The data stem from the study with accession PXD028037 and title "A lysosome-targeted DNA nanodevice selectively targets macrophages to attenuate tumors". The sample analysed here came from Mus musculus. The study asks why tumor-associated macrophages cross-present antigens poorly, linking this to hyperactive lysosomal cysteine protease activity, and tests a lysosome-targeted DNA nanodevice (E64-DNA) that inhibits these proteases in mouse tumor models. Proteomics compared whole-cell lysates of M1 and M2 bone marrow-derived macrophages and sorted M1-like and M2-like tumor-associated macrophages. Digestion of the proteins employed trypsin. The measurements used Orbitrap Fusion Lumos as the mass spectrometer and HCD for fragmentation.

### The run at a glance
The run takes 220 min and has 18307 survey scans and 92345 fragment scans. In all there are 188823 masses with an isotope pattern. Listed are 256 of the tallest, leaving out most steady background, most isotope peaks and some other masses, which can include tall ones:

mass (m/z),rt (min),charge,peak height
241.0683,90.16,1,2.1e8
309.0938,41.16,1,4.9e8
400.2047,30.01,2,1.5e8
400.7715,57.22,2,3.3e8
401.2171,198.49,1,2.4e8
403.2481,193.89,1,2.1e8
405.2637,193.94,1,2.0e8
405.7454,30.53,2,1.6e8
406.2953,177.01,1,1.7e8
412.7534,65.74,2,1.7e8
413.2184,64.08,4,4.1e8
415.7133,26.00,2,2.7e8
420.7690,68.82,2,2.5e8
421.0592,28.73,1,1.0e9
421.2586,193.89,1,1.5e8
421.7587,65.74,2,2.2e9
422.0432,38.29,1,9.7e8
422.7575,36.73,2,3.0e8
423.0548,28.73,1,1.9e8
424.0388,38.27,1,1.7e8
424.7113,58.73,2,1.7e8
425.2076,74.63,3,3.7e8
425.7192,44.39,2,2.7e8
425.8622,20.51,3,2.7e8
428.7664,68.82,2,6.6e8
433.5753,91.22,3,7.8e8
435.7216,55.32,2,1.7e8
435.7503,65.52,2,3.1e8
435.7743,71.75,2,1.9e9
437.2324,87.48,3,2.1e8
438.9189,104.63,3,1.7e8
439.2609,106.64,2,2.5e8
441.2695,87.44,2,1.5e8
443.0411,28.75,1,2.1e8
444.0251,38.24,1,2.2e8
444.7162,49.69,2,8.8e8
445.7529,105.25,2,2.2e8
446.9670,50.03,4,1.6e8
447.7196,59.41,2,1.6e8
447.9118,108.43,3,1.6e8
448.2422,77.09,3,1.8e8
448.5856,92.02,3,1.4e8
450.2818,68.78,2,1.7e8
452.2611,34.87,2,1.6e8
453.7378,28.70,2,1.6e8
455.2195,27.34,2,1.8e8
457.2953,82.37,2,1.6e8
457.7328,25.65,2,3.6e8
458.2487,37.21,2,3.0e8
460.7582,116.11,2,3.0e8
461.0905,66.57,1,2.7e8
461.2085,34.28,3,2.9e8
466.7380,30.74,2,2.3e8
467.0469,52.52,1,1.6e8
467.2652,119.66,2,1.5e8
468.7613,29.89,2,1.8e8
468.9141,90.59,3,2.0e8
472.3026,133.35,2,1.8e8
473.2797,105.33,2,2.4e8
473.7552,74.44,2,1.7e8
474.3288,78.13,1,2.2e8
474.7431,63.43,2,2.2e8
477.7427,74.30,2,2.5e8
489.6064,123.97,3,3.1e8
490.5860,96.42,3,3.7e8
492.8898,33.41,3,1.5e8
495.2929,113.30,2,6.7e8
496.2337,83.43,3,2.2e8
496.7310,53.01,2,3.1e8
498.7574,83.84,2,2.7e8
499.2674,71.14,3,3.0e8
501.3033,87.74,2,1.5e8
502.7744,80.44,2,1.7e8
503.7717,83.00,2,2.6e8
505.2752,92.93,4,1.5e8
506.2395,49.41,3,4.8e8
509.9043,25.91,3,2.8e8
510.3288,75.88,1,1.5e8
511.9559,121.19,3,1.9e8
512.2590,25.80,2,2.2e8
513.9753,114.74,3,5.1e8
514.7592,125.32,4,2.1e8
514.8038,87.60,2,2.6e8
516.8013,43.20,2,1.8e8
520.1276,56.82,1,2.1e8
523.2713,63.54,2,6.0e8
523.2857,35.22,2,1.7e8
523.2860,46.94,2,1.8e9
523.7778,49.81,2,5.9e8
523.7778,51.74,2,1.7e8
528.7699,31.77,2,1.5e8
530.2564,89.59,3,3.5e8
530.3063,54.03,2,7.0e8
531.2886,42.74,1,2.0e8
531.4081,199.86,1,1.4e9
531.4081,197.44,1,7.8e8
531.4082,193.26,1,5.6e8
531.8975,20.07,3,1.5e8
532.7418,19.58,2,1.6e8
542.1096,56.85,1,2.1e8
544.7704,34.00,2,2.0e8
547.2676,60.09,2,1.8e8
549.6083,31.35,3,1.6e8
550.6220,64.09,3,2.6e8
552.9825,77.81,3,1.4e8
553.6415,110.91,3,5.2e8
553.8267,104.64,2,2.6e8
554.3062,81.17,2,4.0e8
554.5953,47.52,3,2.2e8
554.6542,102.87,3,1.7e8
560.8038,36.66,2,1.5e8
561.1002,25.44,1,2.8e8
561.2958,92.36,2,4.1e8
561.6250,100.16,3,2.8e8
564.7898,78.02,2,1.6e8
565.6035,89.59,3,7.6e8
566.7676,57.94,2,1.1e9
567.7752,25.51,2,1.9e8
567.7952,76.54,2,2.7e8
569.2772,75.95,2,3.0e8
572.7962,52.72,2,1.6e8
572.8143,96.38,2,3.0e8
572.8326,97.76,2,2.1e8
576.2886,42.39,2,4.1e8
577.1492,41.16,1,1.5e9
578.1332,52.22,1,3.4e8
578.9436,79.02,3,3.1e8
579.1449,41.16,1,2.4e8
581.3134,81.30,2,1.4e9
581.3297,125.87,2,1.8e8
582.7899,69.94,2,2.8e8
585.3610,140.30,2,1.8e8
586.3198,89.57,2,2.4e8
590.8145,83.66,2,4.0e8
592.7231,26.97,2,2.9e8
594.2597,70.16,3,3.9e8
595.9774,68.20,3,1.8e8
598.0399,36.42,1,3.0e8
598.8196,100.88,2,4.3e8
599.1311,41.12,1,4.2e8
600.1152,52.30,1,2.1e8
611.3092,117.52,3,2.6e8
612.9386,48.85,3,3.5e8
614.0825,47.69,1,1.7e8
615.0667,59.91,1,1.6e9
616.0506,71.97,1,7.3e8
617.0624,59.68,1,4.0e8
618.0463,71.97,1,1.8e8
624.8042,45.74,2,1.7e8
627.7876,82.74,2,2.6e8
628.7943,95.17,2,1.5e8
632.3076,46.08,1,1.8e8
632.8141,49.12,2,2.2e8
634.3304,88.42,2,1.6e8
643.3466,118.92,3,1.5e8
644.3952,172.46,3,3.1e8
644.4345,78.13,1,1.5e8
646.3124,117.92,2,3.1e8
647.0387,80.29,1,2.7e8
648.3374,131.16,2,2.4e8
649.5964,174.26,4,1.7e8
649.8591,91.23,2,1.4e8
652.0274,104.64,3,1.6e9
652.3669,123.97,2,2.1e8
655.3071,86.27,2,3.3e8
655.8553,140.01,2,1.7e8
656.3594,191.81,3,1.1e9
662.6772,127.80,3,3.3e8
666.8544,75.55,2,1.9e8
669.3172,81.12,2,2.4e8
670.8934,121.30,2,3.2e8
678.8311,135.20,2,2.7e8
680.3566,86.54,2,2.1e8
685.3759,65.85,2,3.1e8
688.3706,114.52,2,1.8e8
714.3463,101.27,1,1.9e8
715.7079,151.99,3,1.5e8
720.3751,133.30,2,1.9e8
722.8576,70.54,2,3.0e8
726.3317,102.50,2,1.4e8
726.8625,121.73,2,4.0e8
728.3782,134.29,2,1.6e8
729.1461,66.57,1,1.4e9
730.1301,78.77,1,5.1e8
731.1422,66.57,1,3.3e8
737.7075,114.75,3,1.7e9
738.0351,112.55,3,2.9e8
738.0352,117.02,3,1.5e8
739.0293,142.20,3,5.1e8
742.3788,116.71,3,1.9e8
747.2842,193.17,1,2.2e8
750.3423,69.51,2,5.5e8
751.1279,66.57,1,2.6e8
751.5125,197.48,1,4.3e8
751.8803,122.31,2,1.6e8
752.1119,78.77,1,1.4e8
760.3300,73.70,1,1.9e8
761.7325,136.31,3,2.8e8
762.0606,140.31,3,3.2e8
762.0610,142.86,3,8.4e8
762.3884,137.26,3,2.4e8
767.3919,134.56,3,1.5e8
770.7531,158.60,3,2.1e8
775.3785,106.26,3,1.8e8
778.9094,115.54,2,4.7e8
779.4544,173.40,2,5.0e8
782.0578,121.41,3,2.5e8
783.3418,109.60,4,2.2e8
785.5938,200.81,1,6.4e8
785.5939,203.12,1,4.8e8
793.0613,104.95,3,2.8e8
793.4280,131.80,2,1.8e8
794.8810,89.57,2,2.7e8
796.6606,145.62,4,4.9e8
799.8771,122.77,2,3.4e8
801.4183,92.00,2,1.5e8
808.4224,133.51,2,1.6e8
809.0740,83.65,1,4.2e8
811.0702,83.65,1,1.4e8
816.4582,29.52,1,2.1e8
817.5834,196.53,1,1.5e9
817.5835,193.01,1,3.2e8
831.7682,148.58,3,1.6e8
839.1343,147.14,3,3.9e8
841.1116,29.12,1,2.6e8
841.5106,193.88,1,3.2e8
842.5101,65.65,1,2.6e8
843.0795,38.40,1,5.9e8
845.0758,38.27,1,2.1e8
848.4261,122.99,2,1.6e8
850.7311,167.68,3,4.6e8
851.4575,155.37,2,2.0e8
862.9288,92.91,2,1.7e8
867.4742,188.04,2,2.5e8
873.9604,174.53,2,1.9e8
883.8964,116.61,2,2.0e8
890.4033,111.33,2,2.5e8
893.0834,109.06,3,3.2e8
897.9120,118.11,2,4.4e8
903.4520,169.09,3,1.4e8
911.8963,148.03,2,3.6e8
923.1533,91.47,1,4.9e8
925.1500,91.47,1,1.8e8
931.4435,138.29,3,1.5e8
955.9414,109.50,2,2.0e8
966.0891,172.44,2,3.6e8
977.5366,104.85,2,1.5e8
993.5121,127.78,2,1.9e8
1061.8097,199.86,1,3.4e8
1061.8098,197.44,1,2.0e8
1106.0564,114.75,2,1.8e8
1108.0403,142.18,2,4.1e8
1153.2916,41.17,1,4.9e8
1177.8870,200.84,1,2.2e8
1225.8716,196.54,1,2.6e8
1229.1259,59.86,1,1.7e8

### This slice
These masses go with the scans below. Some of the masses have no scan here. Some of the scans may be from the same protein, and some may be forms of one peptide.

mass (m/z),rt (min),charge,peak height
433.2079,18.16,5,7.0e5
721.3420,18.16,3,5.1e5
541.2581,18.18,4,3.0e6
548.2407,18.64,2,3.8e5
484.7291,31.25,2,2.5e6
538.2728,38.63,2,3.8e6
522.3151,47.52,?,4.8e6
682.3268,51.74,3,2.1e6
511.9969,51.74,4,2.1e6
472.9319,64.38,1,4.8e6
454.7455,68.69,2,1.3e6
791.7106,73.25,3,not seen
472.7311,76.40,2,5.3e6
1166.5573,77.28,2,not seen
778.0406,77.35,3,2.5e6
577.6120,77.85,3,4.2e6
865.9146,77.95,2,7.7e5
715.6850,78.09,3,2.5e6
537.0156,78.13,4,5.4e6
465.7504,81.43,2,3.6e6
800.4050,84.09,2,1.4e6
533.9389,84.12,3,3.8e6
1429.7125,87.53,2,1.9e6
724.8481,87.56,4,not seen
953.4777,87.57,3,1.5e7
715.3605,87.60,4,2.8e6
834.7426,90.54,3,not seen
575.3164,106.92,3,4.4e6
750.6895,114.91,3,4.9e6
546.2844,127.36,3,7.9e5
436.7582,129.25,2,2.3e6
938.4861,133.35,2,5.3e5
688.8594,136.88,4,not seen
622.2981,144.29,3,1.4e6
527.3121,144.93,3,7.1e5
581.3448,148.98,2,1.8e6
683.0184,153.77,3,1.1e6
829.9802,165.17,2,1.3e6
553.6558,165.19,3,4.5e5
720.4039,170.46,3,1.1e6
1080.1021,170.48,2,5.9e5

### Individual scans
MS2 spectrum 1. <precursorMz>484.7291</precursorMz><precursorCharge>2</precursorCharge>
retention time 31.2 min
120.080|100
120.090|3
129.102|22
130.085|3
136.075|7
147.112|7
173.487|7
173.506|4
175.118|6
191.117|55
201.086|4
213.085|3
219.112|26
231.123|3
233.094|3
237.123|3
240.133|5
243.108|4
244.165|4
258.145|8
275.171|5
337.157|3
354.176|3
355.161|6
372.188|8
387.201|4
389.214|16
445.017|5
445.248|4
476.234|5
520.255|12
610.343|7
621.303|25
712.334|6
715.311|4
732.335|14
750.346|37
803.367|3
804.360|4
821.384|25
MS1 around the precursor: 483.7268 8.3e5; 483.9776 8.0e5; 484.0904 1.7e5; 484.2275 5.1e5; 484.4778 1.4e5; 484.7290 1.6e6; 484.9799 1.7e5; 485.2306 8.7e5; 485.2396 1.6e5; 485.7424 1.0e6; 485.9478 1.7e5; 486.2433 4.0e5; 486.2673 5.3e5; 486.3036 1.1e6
Candidate: FAETMNQK (very strong, 99%)
Source protein: Dedicator of cytokinesis protein 2 (Dock2, Q8C3J5)
Peak labels: imm(F) 120.080, a2 191.117, y6 750.346, b2 219.112, y5 621.303, y7 821.384, y1-H2O 129.102, y3 389.214, y6-H2O 732.335, y4 520.255, y2-NH3 258.145, y3-NH3 372.188, y1 147.112, y2 275.171, y7-NH3 804.360, int(NQ) 243.108, int(AE) 201.086, y7-H2O 803.367, y1-NH3 130.085, int(TM) 233.094

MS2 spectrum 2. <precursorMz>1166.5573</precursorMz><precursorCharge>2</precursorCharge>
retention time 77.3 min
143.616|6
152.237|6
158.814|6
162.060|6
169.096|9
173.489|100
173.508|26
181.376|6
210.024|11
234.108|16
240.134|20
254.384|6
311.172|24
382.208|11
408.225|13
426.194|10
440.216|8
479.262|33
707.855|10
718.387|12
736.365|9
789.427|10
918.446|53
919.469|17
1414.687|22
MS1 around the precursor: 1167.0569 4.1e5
Candidate: APAPAAPAAAEPQAEAPAAAASSEQS (strong, 90%)
Source protein: Brain acid soluble protein 1 (Basp1, Q91XV3)
Peak labels: b6 479.262, int(APAA) 311.172, b16 1414.687, b3 240.134, y2 234.108, b5 408.225, b9 718.387, int(PAAAA) 382.208, b10 789.427, b2 169.096, int(PAAAE) 440.216

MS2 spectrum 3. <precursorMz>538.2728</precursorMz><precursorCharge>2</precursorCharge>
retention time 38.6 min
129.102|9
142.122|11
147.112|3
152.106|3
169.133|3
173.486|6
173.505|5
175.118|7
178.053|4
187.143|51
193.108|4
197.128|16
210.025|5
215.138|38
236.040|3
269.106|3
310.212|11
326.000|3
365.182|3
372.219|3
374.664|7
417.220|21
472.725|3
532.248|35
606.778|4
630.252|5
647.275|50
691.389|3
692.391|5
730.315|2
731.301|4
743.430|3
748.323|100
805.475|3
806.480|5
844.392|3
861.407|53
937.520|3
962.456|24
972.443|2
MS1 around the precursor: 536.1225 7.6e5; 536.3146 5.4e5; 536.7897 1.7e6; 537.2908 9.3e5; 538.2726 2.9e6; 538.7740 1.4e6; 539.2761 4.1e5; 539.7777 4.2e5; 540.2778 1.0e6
Candidate: LTVEASDQGR (strong, 90%)
Source protein: Cadherin EGF LAG seven-pass G-type receptor 2 (Celsr2, Q9R0M0)
Peak labels: y8 861.407, a2 187.143, b2 215.138, y9 962.456, b2-H2O 197.128, y1 175.118, y9-H2O++ 472.725, b8 844.392

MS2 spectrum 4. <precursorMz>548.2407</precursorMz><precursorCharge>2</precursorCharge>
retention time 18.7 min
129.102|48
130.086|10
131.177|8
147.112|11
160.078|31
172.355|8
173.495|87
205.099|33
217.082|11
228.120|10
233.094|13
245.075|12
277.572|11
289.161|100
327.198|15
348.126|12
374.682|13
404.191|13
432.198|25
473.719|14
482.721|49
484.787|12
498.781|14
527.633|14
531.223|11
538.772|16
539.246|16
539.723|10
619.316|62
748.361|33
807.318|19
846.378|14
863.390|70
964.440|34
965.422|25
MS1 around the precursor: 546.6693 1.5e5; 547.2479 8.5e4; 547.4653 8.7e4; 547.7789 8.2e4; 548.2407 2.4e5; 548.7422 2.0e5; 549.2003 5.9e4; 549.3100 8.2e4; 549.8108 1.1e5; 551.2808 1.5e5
Candidate: MTDESKDNR (very strong, 99%)
Source protein: Dedicator of cytokinesis protein 2 (Dock2, Q8C3J5)
Peak labels: y2 289.161, y7 863.390, y5 619.316, y8++ 482.721, y8 964.440, a2 205.099, y6 748.361, y7++ 432.198, b7 807.318, y8-H2O++ 473.719, b2 233.094, y3 404.191, y6++ 374.682, b3 348.126, int(TD) 217.082, p-NH3++ 539.723

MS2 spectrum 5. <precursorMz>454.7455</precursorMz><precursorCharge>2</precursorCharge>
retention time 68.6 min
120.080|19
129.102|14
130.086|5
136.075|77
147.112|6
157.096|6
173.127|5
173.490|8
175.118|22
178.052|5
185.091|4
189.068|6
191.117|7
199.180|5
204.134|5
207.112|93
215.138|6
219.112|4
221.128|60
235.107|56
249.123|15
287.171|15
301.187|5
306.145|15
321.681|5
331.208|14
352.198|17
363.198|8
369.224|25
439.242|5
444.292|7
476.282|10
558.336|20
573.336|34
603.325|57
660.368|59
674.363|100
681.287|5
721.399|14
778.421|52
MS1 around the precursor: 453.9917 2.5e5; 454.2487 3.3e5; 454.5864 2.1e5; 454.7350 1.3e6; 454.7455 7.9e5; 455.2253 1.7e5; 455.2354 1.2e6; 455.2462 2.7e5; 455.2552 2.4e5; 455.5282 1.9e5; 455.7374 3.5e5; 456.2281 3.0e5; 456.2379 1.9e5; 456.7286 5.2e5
Candidate: TFSPLSTR (very strong, 99%)
Source protein: Neuropilin-1 (Nrp1, P97333)
Peak labels: a2 221.128, y6 660.368, y5 573.336, y1 175.118, imm(F) 120.080, b2 249.123, y5++ 287.171, y4 476.282, y3 363.198, y6-H2O++ 321.681
Further peaks fit a co-eluting peptide: MGYNIGVR [z=2] - b2 189.068, y3 331.208, y4 444.292, y5 558.336, y6 721.399, y7 778.421

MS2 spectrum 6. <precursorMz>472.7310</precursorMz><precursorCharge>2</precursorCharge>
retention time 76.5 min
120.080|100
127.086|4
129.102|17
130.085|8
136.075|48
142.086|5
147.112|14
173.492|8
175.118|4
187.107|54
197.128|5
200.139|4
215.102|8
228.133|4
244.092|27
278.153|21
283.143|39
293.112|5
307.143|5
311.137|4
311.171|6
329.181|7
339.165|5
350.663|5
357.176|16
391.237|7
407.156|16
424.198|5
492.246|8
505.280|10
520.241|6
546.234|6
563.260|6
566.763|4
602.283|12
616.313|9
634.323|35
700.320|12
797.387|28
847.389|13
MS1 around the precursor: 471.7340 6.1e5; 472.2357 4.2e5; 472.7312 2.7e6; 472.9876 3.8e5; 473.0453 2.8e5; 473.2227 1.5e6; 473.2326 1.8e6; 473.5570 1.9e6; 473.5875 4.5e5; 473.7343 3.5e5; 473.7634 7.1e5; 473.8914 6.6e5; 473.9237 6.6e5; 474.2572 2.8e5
Candidate: FYENIMK (very strong, 99%)
Source protein: Dedicator of cytokinesis protein 2 (Dock2, Q8C3J5)
Peak labels: imm(F) 120.080, imm(Y) 136.075, a2 283.143, y5 634.323, y6 797.387, int(EN) 244.092, y2 278.153, y1-H2O 129.102, int(ENI) 357.176, int(YEN) 407.156, y1 147.112, y4 505.280, y5-H2O 616.313, y1-NH3 130.085, y3 391.237, int(YENI) 520.241, int(YE) 293.112, int(ENI-H2O) 339.165, int(NI) 228.133, int(NI-CO) 200.139, b2 311.137

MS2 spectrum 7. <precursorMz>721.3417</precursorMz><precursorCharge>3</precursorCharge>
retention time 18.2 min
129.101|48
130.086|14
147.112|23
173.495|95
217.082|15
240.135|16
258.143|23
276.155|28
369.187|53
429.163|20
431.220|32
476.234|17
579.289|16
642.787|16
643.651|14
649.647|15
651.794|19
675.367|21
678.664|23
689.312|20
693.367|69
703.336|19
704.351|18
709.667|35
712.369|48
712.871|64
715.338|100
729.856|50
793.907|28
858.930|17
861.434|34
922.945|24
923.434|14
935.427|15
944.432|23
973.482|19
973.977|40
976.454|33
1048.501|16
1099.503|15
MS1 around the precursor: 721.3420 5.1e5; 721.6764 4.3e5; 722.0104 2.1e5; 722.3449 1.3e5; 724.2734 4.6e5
Candidate: ESTEEKPKDAADGEAKAEEK (very strong, 99%)
Source protein: Brain acid soluble protein 1 (Basp1, Q91XV3)
Peak labels: p-H2O+++ 715.338, y14++ 729.856, y1-H2O 129.101, y18++ 13C 973.977, y8 861.434, y9 976.454, y8++ 431.220, y15++ 793.907, y2 276.155, y17++ 922.945, y2-H2O 258.143, y1 147.112, y6 675.367, b4-H2O 429.163, y18++ 973.482, y4 476.234, b12-NH3++ 642.787, b18-NH3++ 935.427, b2 217.082, y1-NH3 130.086

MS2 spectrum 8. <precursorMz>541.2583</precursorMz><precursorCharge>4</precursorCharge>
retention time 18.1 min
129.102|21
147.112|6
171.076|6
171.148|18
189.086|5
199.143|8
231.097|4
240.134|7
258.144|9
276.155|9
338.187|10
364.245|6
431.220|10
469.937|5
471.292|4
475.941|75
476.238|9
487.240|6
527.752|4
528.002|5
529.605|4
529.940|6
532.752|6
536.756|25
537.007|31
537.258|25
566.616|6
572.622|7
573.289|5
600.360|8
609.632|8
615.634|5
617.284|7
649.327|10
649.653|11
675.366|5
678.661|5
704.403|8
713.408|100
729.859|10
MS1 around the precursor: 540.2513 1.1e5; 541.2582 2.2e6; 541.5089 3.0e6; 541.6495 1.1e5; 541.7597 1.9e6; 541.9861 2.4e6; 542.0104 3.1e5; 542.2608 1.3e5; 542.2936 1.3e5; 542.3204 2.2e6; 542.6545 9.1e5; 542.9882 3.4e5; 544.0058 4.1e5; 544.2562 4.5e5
The same neutral mass as scan 7, at another charge and at about the same time. The peaks in common include scan 7's y1, y2, y4, y6, y8++ and y14++.
Candidate: ESTEEKPKDAADGEAKAEEK (very strong, 99%)
Source protein: Brain acid soluble protein 1 (Basp1, Q91XV3)
Peak labels: p-NH3++++ 537.007, p-NH3++++ 13C 537.258, p-H2O++++ 536.756, y1-H2O 129.102, y8++ 431.220, y14++ 729.859, y6++ 338.187, y2-H2O 258.144, y2 276.155, y4 476.238, y16+++ 572.622, y12++ 617.284, y18++++ 487.240, y1 147.112, y15+++ 13C 529.940, y6 675.366, y17+++ 615.634, a2 189.086, y15+++ 529.605

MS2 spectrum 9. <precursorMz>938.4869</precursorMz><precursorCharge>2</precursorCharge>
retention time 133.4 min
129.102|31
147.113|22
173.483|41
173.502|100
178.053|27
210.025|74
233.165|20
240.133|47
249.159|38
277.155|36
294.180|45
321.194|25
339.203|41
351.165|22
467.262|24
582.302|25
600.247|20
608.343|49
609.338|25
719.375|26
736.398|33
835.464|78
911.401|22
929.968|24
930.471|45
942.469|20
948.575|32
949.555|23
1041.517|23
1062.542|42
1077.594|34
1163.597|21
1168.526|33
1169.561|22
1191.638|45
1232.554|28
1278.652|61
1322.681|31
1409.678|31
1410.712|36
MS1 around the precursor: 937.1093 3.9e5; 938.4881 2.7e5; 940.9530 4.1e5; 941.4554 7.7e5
Candidate: [Gln->pyro-Glu]-QKVQSMNEIVQSNLFK (very strong, 99%)
Source protein: Dedicator of cytokinesis protein 2 (Dock2, Q8C3J5)
Peak labels: y7 835.464, y5 608.343, b2 240.133, y2 294.180, p-NH3++ 13C 930.471, y10 1191.638, b3 339.203, y2-NH3 277.155, y9 1077.594, y6 736.398, y1-H2O 129.102, y11 1322.681, y6-NH3 719.375, b3-H2O 321.194, p-NH3++ 929.968, b4 467.262, b9 1041.517, y1 147.113, b8-NH3 911.401

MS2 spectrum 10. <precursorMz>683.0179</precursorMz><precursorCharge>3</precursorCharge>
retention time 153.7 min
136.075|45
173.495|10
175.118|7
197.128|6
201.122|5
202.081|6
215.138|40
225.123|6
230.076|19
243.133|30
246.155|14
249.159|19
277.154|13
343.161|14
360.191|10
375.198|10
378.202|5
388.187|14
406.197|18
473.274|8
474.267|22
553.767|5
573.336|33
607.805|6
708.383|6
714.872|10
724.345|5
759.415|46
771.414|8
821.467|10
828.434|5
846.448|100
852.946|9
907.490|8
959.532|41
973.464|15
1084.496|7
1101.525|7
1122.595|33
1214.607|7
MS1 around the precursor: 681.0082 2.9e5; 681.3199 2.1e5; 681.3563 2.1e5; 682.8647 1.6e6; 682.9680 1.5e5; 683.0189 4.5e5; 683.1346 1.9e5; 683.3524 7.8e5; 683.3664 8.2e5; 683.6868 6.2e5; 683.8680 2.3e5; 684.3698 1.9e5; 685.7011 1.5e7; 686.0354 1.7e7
Candidate: NDIYITLLQGDFDKYTK (strong, 90%)
Source protein: Dedicator of cytokinesis protein 2 (Dock2, Q8C3J5)
Peak labels: imm(Y) 136.075, b2 230.076, y8 973.464, b3 343.161, y12++ 714.872, int(YIT-H2O) 360.191, y14++ 852.946, y13++ 771.414, y9-NH3 1084.496, y9 1101.525, y10 1214.607, a2 202.081, y10++ 607.805, int(YIT) 378.202
Further peaks fit a co-eluting peptide: ELYLSWVVEAR [z=2] - y1 175.118, b2 243.133, y2 246.155, y3 375.198, b3 406.197, y4 474.267, y5 573.336, y6 759.415, y7 846.448, y8 959.532, y9 1122.595

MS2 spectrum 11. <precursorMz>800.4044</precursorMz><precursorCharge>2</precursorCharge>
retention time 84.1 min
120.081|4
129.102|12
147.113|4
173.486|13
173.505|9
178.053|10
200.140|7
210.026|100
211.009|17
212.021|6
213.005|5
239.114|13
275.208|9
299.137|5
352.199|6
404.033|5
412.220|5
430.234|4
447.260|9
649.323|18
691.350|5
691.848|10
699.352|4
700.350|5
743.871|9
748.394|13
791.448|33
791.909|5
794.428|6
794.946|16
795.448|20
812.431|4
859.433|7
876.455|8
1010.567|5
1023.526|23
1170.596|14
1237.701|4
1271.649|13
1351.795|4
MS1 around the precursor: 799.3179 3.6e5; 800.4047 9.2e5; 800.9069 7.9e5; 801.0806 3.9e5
Candidate: LSQTFFQVSDGDKK (very strong, 99%)
Source protein: Dedicator of cytokinesis protein 2 (Dock2, Q8C3J5)
Peak labels: y9 1023.526, y6 649.323, y10 1170.596, y11 1271.649, y7 748.394, y12-NH3++ 691.848, y2 275.208, y4 447.260, y13++ 743.871, y8 876.455, y8-NH3 859.433, b4-H2O 412.220, y12-H2O++ 691.350, p-NH3++ 791.909, y12++ 700.350, b4 430.234, imm(F) 120.081, y1 147.113

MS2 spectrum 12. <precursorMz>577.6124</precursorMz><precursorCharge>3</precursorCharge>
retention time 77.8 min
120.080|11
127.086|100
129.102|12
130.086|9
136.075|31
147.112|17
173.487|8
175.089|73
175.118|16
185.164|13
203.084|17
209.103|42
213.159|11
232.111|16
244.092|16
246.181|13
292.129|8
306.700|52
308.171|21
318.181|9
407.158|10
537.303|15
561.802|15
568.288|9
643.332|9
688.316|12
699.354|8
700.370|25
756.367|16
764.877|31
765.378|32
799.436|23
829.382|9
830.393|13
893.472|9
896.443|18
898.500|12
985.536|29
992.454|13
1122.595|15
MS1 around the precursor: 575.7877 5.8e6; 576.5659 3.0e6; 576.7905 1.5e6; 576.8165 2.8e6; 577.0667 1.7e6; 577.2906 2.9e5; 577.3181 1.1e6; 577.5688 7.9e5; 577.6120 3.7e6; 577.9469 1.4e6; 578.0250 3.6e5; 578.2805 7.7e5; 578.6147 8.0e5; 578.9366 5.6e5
Candidate: AMNEYHSVVYYQVK (very strong, 99%)
Source protein: Dedicator of cytokinesis protein 2 (Dock2, Q8C3J5)
Peak labels: a2 175.089, y12++ 13C 765.378, imm(Y) 136.075, y12++ 764.877, y8 985.536, y5 700.370, y6 799.436, b2 203.084, y1 147.112, y12-NH3++ 756.367, int(NE) 244.092, y4 537.303, y9++ 561.802, y9 1122.595, y2 246.181, y13++ 830.393, y7 898.500, y1-H2O 129.102, int(NEY) 407.158, y10++ 643.332, y1-NH3 130.086, int(YQ) 292.129

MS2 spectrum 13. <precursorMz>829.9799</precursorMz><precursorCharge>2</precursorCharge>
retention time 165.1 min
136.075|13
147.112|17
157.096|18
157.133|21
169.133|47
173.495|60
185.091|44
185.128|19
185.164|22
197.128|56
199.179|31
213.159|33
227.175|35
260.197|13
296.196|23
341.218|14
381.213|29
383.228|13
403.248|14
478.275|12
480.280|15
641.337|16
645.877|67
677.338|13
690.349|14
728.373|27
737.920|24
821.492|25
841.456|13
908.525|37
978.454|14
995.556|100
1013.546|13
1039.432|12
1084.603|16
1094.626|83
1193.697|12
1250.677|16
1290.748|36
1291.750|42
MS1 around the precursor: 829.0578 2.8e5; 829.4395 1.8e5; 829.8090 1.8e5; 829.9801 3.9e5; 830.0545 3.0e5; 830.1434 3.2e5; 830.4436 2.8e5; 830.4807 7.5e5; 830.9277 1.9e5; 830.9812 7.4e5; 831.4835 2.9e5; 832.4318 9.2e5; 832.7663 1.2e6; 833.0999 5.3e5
Candidate: IAPSPVVSSGPFLFIK (very strong, 99%)
Source protein: Neuropilin-1 (Nrp1, P97333)
Peak labels: y9 995.556, y10 1094.626, y12++ 645.877, int(PV) 197.128, int(PV-CO) 169.133, int(PS) 185.091, y12 13C 1291.750, y8 908.525, y12 1290.748, int(PSPV) 381.213, y7 821.492, y14++ 737.920, int(PVV) 296.196, a2 157.133, b2 185.128, int(PS-CO) 157.096, y1 147.112, int(PSPVV) 480.280, int(SPVV) 383.228, y2 260.197, y11 1193.697

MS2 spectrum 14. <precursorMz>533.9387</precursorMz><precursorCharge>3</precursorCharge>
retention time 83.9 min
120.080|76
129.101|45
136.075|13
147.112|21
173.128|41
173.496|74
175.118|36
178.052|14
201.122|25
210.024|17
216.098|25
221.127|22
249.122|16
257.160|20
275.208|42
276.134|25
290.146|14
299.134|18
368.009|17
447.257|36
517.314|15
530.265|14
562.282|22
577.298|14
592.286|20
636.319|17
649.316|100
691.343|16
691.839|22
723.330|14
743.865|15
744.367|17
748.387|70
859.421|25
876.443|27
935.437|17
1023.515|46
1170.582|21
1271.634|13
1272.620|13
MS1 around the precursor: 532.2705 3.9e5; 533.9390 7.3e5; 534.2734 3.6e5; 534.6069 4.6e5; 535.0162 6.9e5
The same neutral mass as scan 11, at another charge and at about the same time. Shared peaks include that scan's y4, y6, y7, y8, y9, y10, y11 and y13++.
Candidate: LSQTFFQVSDGDKK (very strong, 99%)
Source protein: Dedicator of cytokinesis protein 2 (Dock2, Q8C3J5)
Peak labels: y6 649.316, imm(F) 120.080, y7 748.387, y9 1023.515, y1-H2O 129.101, y2 275.208, a2 173.128, y4 447.257, y8 876.443, int(SQ) 216.098, b2 201.122, y8-NH3 859.421, int(FQ) 276.134, y5 562.282, y12-NH3++ 691.839, int(TF-CO) 221.127, y1 147.112, y10 1170.582, y11++ 636.319, y13++ 13C 744.367, y12-H2O++ 691.343, int(TF) 249.122, y13++ 743.865, b5 577.298, y11 1271.634

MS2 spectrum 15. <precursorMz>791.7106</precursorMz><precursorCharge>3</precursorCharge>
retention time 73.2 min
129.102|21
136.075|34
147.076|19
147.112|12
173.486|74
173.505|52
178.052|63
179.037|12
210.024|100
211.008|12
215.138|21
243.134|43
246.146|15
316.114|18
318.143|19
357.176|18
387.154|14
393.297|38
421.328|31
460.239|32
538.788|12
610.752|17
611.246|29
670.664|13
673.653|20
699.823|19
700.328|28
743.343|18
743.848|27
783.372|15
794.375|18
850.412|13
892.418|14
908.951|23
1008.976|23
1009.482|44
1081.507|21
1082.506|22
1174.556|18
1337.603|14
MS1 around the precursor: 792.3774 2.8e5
Candidate: IENPGYLTSPGYPHSYHPSEK (strong, 90%)
Source protein: Neuropilin-1 (Nrp1, P97333)
Peak labels: y18++ 13C 1009.482, b2 243.134, imm(Y) 136.075, y4 460.239, y12++ 13C 700.328, y13++ 13C 743.848, y18++ 1008.976, y9 13C 1082.506, a2 215.138, y1-H2O 129.102, y9 1081.507, int(PGY) 318.143, y12++ 699.823, b3 357.176, y13++ 743.343, y15++ 850.412, y1 147.112

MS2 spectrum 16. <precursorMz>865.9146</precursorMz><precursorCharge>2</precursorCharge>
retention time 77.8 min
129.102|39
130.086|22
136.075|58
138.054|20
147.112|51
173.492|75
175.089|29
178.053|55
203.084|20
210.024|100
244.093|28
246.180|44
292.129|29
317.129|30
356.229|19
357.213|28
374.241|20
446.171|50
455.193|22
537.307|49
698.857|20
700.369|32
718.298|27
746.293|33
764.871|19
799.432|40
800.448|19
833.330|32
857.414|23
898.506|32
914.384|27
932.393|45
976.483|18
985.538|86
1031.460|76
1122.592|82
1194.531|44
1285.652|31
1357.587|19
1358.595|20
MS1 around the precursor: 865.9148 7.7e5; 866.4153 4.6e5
The same neutral mass as scan 12, at another charge and at about the same time. The peaks in common include scan 12's y2, y4, y5, y6, y7, y8, y9 and y12++.
Candidate: AMNEYHSVVYYQVK (very strong, 99%)
Source protein: Dedicator of cytokinesis protein 2 (Dock2, Q8C3J5)
Peak labels: y8 985.538, y9 1122.592, b9 1031.460, imm(Y) 136.075, y1 147.112, b4 446.171, y4 537.307, b8 932.393, y2 246.180, b10 1194.531, y6 799.432, y1-H2O 129.102, b6 746.293, y5 700.369, y7 898.506, b7 833.330, y10 1285.652, b3 317.129, a2 175.089, int(YQ) 292.129, int(NE) 244.093, y3-NH3 357.213, a6 718.298, b8-H2O 914.384, p-NH3++ 857.414, y1-NH3 130.086, int(YYQ) 455.193, y11-H2O++ 698.857, b11 13C 1358.595, b2 203.084, y3 374.241, y12++ 764.871, y3-H2O 356.229, b11 1357.587

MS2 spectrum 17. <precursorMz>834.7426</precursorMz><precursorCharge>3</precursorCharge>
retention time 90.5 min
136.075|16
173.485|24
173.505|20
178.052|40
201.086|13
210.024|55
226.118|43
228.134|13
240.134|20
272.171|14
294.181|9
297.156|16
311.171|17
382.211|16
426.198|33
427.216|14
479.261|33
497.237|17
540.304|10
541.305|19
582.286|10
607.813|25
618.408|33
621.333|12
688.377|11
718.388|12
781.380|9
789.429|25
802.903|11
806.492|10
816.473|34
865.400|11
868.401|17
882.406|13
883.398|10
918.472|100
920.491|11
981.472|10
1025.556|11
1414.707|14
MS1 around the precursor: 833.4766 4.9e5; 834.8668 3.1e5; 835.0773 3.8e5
Against scan 2, the neutral mass is about 170.11 Da heavier. The peaks in common include that scan's b3, b6, b9, b10 and b16.
Candidate: APAPAAPAAAEPQAEAPAAAASSEQSVA (weak, 60%); or something else (weak, 40%)
Source protein: Brain acid soluble protein 1 (Basp1, Q91XV3), if the peptide is right
Peak labels: b11 918.472, int(AEPQ) 426.198, b6 479.261, b10 789.429, b3 240.134, int(APAA) 311.171, int(PQAEA) 497.237, int(PAAAA) 382.211, int(PQA) 297.156, b16 1414.707, b9 718.388

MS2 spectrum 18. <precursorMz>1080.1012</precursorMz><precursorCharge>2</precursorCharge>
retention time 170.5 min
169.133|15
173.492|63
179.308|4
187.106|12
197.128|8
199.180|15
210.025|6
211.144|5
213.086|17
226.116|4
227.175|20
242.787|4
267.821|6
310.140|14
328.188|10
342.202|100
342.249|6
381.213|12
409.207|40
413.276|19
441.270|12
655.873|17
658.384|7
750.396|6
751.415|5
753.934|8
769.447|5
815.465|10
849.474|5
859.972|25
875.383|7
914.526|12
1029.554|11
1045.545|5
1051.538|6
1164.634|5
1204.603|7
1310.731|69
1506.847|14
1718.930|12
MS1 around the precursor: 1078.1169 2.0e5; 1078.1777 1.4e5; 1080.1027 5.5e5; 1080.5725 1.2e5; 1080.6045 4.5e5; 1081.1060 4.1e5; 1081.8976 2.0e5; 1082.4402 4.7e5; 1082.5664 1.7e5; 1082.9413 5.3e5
Candidate: LIDVPDPVPALDVGQQLEIK (strong, 90%)
Source protein: Homeobox protein cut-like 1 (Cux1, P53564)
Peak labels: b3 342.202, y12 1310.731, int(VPDP) 409.207, y16++ 859.972, b2 227.175, a4 413.276, y12++ 655.873, int(PD) 213.086, a2 199.180, int(VP-CO) 169.133, int(PDP) 310.140, y14 1506.847, y8 914.526, b4 441.270, y16 1718.930, y9 1029.554, y7 815.465, int(IDV) 328.188, y14++ 753.934, int(VP) 197.128, b7 750.396, b8 849.474

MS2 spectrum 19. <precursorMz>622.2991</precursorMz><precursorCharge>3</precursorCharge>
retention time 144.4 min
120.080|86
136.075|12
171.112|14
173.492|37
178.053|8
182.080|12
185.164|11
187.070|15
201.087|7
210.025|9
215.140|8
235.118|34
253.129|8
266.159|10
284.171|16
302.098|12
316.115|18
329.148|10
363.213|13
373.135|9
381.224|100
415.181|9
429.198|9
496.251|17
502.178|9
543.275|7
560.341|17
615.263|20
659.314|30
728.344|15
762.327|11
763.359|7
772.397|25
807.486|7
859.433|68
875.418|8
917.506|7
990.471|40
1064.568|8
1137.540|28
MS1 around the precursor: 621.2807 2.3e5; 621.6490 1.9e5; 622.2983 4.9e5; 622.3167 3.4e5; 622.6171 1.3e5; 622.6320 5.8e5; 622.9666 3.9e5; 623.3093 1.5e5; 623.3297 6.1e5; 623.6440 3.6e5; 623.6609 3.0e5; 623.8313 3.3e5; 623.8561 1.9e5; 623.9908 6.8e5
Candidate: IGEDAELFMSLYDPHK (very strong, 99%)
Source protein: Dedicator of cytokinesis protein 2 (Dock2, Q8C3J5)
Peak labels: y3 381.224, imm(F) 120.080, y7 859.433, y8 990.471, int(PH) 235.118, y5 659.314, y9 1137.540, y6 772.397, b6 615.263, int(EDA) 316.115, y4 496.251, y2 284.171, int(GE) 187.070, b7 728.344, b2 171.112, y3-H2O 363.213, imm(Y) 136.075, int(GED) 302.098, y2-H2O 266.159, int(GEDA) 373.135, int(DAEL) 429.198, b4 415.181, b8 875.418, int(AE) 201.087

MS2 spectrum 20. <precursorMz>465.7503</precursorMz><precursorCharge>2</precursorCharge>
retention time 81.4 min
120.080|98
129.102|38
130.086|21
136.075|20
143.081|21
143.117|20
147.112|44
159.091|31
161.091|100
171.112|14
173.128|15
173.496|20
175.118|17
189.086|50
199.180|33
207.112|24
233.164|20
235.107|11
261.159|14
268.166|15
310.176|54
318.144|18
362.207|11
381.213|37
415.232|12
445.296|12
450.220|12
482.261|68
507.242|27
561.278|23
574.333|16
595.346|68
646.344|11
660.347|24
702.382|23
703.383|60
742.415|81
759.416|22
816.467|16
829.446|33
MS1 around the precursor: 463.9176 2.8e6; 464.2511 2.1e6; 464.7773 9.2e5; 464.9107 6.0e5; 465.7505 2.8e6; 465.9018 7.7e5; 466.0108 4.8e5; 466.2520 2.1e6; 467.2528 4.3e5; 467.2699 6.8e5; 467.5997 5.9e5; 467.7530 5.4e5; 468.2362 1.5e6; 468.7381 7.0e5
Candidate: TSFLTAYK (very strong, 99%)
Source protein: Dedicator of cytokinesis protein 2 (Dock2, Q8C3J5)
Peak labels: a2 161.091, imm(F) 120.080, y6 742.415, y4 482.261, y5 595.346, y2 310.176, b2 189.086, y1 147.112, y1-H2O 129.102, y3 381.213, y7 829.446, int(SF-CO) 207.112, y1-NH3 130.086, int(FL-CO) 233.164, imm(Y) 136.075, b3-H2O 318.144, int(FL) 261.159, int(FLT) 362.207, int(SF) 235.107

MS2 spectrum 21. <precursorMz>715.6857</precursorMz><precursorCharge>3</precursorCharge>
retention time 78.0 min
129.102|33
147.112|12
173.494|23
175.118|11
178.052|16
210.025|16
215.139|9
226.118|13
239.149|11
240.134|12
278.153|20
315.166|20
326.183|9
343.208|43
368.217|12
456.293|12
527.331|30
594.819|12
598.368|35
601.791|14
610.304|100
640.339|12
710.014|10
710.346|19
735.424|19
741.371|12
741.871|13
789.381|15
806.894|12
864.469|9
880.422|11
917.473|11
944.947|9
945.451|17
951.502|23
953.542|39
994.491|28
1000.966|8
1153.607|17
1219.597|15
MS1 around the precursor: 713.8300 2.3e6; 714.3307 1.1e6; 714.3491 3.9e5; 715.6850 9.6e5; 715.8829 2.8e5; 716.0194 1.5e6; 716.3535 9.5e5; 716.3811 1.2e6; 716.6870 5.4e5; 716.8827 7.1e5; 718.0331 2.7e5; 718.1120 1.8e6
Candidate: KQEFMSDTNLSEHAAIPAR (very strong, 99%)
Source protein: Dedicator of cytokinesis protein 2 (Dock2, Q8C3J5)
Peak labels: y3 343.208, y6 598.368, y5 527.331, y9 951.502, int(NLS) 315.166, y7 735.424, p-NH3+++ 13C 710.346, y17++ 13C 945.451, y14++ 13C 741.871, y12++ 640.339, y7++ 368.217, b2-NH3 240.134, y4 456.293, y14++ 741.371, y15++ 806.894, b2-H2O 239.149, y16++ 880.422, y1 175.118, p-NH3+++ 710.014, y17++ 944.947, y8 864.469, y3-NH3 326.183

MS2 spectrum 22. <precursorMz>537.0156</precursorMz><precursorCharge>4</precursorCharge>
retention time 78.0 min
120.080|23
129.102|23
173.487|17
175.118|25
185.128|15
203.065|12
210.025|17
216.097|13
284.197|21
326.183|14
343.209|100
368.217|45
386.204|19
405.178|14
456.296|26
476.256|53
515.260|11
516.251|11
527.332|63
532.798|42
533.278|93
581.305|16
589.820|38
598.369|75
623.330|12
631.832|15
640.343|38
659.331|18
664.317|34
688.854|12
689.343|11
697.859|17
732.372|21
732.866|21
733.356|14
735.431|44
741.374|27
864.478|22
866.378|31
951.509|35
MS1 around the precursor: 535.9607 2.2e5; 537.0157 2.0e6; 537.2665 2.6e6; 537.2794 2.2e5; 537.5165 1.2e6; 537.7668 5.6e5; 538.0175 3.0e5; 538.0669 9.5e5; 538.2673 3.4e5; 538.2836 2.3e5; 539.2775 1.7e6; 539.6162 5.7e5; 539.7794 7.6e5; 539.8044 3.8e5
The same neutral mass as scan 21, at another charge and at about the same time. The peaks in common include that scan's y5, y6, y7, y7++, y8, y9, y12++ and y14++.
Candidate: KQEFMSDTNLSEHAAIPAR (very strong, 99%)
Source protein: Dedicator of cytokinesis protein 2 (Dock2, Q8C3J5)
Peak labels: y3 343.209, b4 533.278, y6 598.369, y5 527.332, y9++ 476.256, y7++ 368.217, y7 735.431, y10++ 532.798, y12++ 640.343, y11++ 589.820, y9 951.509, b5 664.317, b7 866.378, y14++ 741.374, y4 456.296, y1 175.118, b2-H2O++ 120.080, y8 864.478, y14-NH3++ 732.866, y14-H2O++ 732.372, b3 386.204, y13++ 697.859, y11-NH3++ 581.305, int(AI) 185.128, y12-NH3++ 631.832, int(QEF) 405.178, y3-NH3 326.183, int(TN) 216.097, int(SD) 203.065, y13-H2O++ 688.854, b4-H2O 515.260, y13-NH3++ 689.343, b4-NH3 516.251

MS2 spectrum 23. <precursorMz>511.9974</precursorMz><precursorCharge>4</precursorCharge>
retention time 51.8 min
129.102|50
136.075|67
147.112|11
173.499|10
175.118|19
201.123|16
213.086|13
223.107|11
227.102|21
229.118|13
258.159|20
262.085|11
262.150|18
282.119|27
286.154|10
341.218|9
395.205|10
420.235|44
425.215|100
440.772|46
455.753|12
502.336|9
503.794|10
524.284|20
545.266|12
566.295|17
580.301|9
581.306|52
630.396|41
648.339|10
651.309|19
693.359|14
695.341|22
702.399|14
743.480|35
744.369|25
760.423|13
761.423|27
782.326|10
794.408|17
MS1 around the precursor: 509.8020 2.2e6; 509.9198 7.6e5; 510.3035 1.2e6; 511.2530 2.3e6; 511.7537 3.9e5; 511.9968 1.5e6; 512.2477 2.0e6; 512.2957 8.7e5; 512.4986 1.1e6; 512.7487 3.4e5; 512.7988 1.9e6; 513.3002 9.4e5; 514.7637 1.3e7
Candidate: IKEEMSKDQPDYGVYSR (strong, 90%)
Source protein: Dedicator of cytokinesis protein 2 (Dock2, Q8C3J5)
Peak labels: y3 425.215, imm(Y) 136.075, y5 581.306, y6 744.369, y4 524.284, b11++ 651.309, y1 175.118, y2 262.150, b9++ 545.266

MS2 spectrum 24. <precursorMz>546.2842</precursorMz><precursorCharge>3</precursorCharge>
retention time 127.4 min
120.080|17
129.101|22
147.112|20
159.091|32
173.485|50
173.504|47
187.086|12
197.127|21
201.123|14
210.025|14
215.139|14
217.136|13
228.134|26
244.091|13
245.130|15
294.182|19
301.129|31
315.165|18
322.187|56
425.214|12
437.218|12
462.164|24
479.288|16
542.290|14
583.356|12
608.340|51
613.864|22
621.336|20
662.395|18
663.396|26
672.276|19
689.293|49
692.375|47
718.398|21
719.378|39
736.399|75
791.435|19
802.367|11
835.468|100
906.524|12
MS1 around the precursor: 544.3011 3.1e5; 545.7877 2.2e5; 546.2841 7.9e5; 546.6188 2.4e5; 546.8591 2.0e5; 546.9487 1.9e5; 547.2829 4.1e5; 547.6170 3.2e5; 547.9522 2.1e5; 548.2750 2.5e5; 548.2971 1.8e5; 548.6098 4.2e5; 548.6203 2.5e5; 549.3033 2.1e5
Relative to scan 9, this peptide measures about 239.13 Da lighter. Recurring here: that scan's y1, y2, y5, y6 and y7. Shifted by that mass: that scan's b4 to 228.134 (b2 here).
Candidate: VQSMNEIVQSNLFK (very strong, 99%)
Source protein: Dedicator of cytokinesis protein 2 (Dock2, Q8C3J5)
Peak labels: y7 835.468, y6 736.399, y5 608.340, b6 689.293, y6-NH3 719.378, b2 228.134, int(SMNE) 462.164, y1-H2O 129.101, y1 147.112, y2 294.182, b3 315.165, imm(F) 120.080, int(NE) 244.091

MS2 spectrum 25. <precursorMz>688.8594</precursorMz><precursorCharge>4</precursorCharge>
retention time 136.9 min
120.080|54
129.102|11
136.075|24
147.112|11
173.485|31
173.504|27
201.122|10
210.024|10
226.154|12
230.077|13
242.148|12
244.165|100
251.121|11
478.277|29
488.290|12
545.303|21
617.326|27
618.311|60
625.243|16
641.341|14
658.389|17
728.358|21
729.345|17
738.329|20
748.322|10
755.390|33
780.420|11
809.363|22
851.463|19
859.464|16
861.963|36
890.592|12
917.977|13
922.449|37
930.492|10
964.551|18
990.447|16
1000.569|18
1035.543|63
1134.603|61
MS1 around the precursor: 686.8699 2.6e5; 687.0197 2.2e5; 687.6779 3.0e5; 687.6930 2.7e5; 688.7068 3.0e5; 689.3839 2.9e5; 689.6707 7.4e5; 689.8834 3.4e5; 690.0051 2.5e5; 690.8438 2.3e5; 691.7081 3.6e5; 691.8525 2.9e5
Candidate: HGVAIYNFQGSEAQHLTLQIGDVVR (strong, 90%)
Source protein: Dedicator of cytokinesis protein 2 (Dock2, Q8C3J5)
Peak labels: imm(F) 120.080, y16++ 861.963, b7 755.390, b5 478.277, imm(Y) 136.075, y5 545.303, y9 1000.569, y6 658.389, b6 641.341, y4 488.290

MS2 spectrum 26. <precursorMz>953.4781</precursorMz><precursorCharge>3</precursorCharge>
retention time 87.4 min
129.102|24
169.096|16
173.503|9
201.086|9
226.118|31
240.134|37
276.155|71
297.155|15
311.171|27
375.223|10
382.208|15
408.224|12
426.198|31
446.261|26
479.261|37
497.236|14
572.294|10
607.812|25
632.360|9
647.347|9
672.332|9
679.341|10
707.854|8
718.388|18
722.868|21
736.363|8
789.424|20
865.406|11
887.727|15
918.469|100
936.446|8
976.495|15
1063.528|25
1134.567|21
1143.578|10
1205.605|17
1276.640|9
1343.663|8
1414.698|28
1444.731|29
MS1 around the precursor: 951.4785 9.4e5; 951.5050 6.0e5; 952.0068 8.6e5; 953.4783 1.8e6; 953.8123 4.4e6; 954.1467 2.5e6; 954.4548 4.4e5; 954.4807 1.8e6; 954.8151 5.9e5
Relative to scan 2, this peptide measures about 526.31 Da heavier. The peaks in common include that scan's b2, b3, b5, b6, b9, b10 and b16.
Candidate: APAPAAPAAAEPQAEAPAAAASSEQSVAVKE (strong, 95%)
Source protein: Brain acid soluble protein 1 (Basp1, Q91XV3)
Peak labels: b11 918.469, y2 276.155, b6 479.261, b3 240.134, int(AEPQ) 426.198, int(PQ) 226.118, y15 1444.731, b16 1414.698, int(APAA) 311.171, y4 446.261, y10 1063.528, y11 1134.567, y15++ 722.868, b10 789.424, b9 718.388, y12 1205.605, b2 169.096, int(PAAAA) 382.208, y9 976.495, int(PQA) 297.155, int(PQAEA) 497.236, b5 408.224, y3 375.223, b13 1143.578, b8 647.347, int(AE) 201.086, y13 1276.640, y6 632.360, b15 1343.663

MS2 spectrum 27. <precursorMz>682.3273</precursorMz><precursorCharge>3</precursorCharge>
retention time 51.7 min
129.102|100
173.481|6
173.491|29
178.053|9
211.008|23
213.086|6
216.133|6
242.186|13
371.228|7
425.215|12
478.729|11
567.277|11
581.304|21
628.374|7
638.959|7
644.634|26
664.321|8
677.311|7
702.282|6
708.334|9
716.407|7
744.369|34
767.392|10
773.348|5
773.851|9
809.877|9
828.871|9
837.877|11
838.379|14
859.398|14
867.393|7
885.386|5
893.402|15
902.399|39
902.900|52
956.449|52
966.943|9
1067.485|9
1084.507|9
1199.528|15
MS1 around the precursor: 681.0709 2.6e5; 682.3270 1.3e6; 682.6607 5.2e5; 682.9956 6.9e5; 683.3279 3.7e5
The same neutral mass as scan 23, in a different charge state and at about the same time. Shared peaks include scan 23's y3, y5 and y6.
Candidate: IKEEMSKDQPDYGVYSR (very strong, 99%)
Source protein: Dedicator of cytokinesis protein 2 (Dock2, Q8C3J5)
Peak labels: y15++ 13C 902.900, y8 956.449, y15++ 902.399, y6 744.369, y16+++ 644.634, y5 581.304, y10 1199.528, y15-H2O++ 893.402, y14++ 13C 838.379, y7 859.398, b2 242.186, y3 425.215, y14++ 837.877, y8++ 478.729, y9-NH3 1067.485, y13++ 13C 773.851, y9 1084.507, y14-H2O++ 828.871, y11++ 664.321, b3 371.228, int(SK) 216.133, int(PD) 213.086, y13++ 773.348

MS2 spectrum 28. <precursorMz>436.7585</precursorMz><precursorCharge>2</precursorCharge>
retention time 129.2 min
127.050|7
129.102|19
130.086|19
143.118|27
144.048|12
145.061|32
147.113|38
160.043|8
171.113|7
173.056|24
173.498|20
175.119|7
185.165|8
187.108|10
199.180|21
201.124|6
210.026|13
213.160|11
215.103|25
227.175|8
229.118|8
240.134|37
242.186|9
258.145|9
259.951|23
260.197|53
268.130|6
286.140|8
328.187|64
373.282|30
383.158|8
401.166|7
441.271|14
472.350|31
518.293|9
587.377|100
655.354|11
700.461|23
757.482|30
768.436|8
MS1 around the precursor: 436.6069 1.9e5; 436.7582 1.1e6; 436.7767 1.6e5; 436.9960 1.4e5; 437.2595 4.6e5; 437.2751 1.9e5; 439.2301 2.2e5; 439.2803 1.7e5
Candidate: EGVVDILK (moderate, 70%); or EGVDVILK (very weak, 25%)
Source protein: Tyrosine-protein phosphatase non-receptor type 5 (Ptpn5, P54830), if the peptide is right
Peak labels, taking the likeliest candidate: y5 587.377, int(VDI) 328.187, y2 260.197, y1 147.113, y3 373.282, y1-H2O 129.102, y1-NH3 130.086, int(VDIL) 441.271, a3 258.145, y2-H2O 242.186, b3 286.140, b3-H2O 268.130

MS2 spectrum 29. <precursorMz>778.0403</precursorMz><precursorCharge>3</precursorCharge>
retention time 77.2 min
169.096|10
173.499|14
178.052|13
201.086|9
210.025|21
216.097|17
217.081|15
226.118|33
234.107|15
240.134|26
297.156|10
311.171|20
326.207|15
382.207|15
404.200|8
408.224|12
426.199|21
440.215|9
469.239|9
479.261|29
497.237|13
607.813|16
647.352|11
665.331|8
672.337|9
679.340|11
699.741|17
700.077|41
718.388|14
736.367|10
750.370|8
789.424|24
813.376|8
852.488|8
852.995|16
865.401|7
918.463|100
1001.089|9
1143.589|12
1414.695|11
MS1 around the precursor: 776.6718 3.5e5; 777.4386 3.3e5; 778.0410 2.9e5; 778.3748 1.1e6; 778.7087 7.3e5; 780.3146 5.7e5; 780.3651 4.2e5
The same neutral mass as scan 2, in a different charge state and at about the same time. The peaks in common include scan 2's b2, b3, b5, b6, b9, b10, b16 and y2.
Candidate: APAPAAPAAAEPQAEAPAAAASSEQS (strong, 90%)
Source protein: Brain acid soluble protein 1 (Basp1, Q91XV3)
Peak labels: b11 918.463, int(PQ) 226.118, b6 479.261, b3 240.134, b10 789.424, int(AEPQ) 426.199, int(APAA) 311.171, y2-H2O 216.097, y2-NH3 217.081, y2 234.107, int(PAAAA) 382.207, b9 718.388, int(PQAEA) 497.237, b5 408.224, b13 1143.589, b16 1414.695, b8 647.352, b2 169.096, int(PQA) 297.156, int(PAAAE) 440.215, int(AE) 201.086, int(PAAAAS) 469.239

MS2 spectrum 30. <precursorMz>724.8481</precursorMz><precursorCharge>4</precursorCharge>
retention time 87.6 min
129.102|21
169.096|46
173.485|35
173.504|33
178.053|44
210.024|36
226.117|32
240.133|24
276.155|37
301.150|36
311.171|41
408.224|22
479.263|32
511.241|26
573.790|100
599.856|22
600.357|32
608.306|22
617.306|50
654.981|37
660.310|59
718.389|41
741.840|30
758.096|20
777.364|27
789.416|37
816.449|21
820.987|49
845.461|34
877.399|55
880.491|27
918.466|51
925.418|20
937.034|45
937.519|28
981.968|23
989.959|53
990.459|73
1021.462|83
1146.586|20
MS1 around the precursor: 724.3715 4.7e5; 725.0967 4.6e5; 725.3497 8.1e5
Candidate: unknown

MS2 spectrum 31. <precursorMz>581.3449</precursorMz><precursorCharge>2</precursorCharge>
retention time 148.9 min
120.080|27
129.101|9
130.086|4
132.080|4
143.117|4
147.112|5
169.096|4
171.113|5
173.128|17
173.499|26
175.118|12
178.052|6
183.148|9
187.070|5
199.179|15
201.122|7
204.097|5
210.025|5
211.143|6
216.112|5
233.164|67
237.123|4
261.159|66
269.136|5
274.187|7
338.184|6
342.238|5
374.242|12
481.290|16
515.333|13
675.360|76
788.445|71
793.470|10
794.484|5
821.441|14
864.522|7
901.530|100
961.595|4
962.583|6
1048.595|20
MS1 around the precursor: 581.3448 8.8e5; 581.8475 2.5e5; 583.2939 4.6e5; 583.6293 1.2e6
Candidate: IFLIC[Carbamidomethyl]QIVR (very strong, 99%)
Source protein: Dedicator of cytokinesis protein 2 (Dock2, Q8C3J5)
Peak labels: y7 901.530, y5 675.360, y6 788.445, a2 233.164, b2 261.159, imm(F) 120.080, y8 1048.595, y4 515.333, b3 374.242, y1 175.118, y2 274.187, y5++ 338.184

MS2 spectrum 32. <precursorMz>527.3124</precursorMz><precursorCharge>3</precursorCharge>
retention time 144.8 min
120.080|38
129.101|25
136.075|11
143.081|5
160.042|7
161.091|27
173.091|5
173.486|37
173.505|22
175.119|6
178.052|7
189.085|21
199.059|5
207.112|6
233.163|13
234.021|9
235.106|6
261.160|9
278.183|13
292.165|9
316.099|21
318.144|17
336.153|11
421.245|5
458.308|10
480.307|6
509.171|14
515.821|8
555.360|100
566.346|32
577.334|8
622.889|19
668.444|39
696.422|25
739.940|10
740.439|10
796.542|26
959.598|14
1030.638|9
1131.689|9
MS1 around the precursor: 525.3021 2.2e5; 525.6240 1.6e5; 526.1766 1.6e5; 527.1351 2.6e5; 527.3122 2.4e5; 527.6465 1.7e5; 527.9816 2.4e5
Compared with scan 20, the neutral mass is about 649.43 Da heavier. The peaks in common include that scan's b2. Shifted by that mass: that scan's y1 to 796.542 (y7 here), y2 to 959.598 (y8 here), y3 to 1030.638 (y9 here), y4 to 1131.689 (y10 here).
Candidate: TSFLTAYKLPGILR (very strong, 99%)
Source protein: Dedicator of cytokinesis protein 2 (Dock2, Q8C3J5)
Peak labels: y5 555.360, y6 668.444, imm(F) 120.080, y10++ 566.346, a2 161.091, y7 796.542, y12++ 696.422, b2 189.085, y11++ 622.889, b3-H2O 318.144, y8 959.598, int(FL-CO) 233.163, y5++ 278.183, imm(Y) 136.075, b3 336.153, y13++ 13C 740.439, y13++ 739.940, y4 458.308, y9 1030.638, int(FL) 261.160, int(YK) 292.165, y10 1131.689, y9++ 515.821, y1 175.119, y8++ 480.307, int(SF-CO) 207.112, int(SF) 235.106, int(TA) 173.091

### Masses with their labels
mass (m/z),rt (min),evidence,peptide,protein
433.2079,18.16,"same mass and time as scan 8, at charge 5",ESTEEKPKDAADGEAKAEEK,Basp1
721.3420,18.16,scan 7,ESTEEKPKDAADGEAKAEEK,Basp1
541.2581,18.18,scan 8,ESTEEKPKDAADGEAKAEEK,Basp1
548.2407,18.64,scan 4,MTDESKDNR,Dock2
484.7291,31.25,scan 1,FAETMNQK,Dock2
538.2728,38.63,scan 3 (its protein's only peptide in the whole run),LTVEASDQGR,Celsr2 (rests on one peptide)
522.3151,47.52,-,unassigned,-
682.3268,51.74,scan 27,IKEEMSKDQPDYGVYSR,Dock2
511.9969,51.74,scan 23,IKEEMSKDQPDYGVYSR,Dock2
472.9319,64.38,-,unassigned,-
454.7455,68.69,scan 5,TFSPLSTR,Nrp1
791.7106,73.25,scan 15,IENPGYLTSPGYPHSYHPSEK,Nrp1
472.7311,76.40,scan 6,FYENIMK,Dock2
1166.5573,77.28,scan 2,APAPAAPAAAEPQAEAPAAAASSEQS,Basp1
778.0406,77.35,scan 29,APAPAAPAAAEPQAEAPAAAASSEQS,Basp1
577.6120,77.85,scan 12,AMNEYHSVVYYQVK,Dock2
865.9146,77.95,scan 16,AMNEYHSVVYYQVK,Dock2
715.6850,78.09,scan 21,KQEFMSDTNLSEHAAIPAR,Dock2
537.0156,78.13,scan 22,KQEFMSDTNLSEHAAIPAR,Dock2
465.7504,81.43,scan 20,TSFLTAYK,Dock2
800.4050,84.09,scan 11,LSQTFFQVSDGDKK,Dock2
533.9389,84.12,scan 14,LSQTFFQVSDGDKK,Dock2
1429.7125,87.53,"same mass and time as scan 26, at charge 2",APAPAAPAAAEPQAEAPAAAASSEQSVAVKE,Basp1
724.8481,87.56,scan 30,unassigned,-
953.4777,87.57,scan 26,APAPAAPAAAEPQAEAPAAAASSEQSVAVKE,Basp1
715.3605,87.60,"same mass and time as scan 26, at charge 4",APAPAAPAAAEPQAEAPAAAASSEQSVAVKE,Basp1
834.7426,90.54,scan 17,APAPAAPAAAEPQAEAPAAAASSEQSVA (uncertain),"Basp1, if the peptide is right"
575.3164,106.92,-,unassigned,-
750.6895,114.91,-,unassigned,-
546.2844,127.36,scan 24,VQSMNEIVQSNLFK,Dock2
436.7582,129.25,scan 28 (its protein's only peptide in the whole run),EGVVDILK (uncertain),"Ptpn5, if the peptide is right (rests on one peptide)"
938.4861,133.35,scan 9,[Gln->pyro-Glu]-QKVQSMNEIVQSNLFK,Dock2
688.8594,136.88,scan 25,HGVAIYNFQGSEAQHLTLQIGDVVR,Dock2
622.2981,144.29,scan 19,IGEDAELFMSLYDPHK,Dock2
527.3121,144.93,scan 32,TSFLTAYKLPGILR,Dock2
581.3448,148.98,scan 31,IFLIC[Carbamidomethyl]QIVR,Dock2
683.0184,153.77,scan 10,NDIYITLLQGDFDKYTK,Dock2
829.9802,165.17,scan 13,IAPSPVVSSGPFLFIK,Nrp1
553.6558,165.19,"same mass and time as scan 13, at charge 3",IAPSPVVSSGPFLFIK,Nrp1
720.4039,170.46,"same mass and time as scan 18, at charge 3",LIDVPDPVPALDVGQQLEIK,Cux1
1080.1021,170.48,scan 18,LIDVPDPVPALDVGQQLEIK,Cux1

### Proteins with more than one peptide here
- Scans 1, 4, 6, 9, 10, 11, 12, 14, 16, 19, 20, 21, 22, 23, 24, 25, 27, 31 and 32: 15 peptides of Dedicator of cytokinesis protein 2 (Dock2, Q8C3J5). These scans cover residues 12-36, 198-214, 234-249, 293-301, 424-440, 472-485, 834-849, 1006-1013, 1191-1199, 1327-1333, 1466-1479, 1724-1742 and 1781-1794 of its 1828 residues.
- Scans 2, 7, 8, 26 and 29: 3 peptides of Brain acid soluble protein 1 (Basp1, Q91XV3). These scans cover residues 53-72 and 196-226 of its 226 residues. Scan 17 may belong here too.
- Scans 5, 13 and 15: 3 peptides of Neuropilin-1 (Nrp1, P97333). These scans cover residues 33-53, 107-122 and 553-560 of its 923 residues.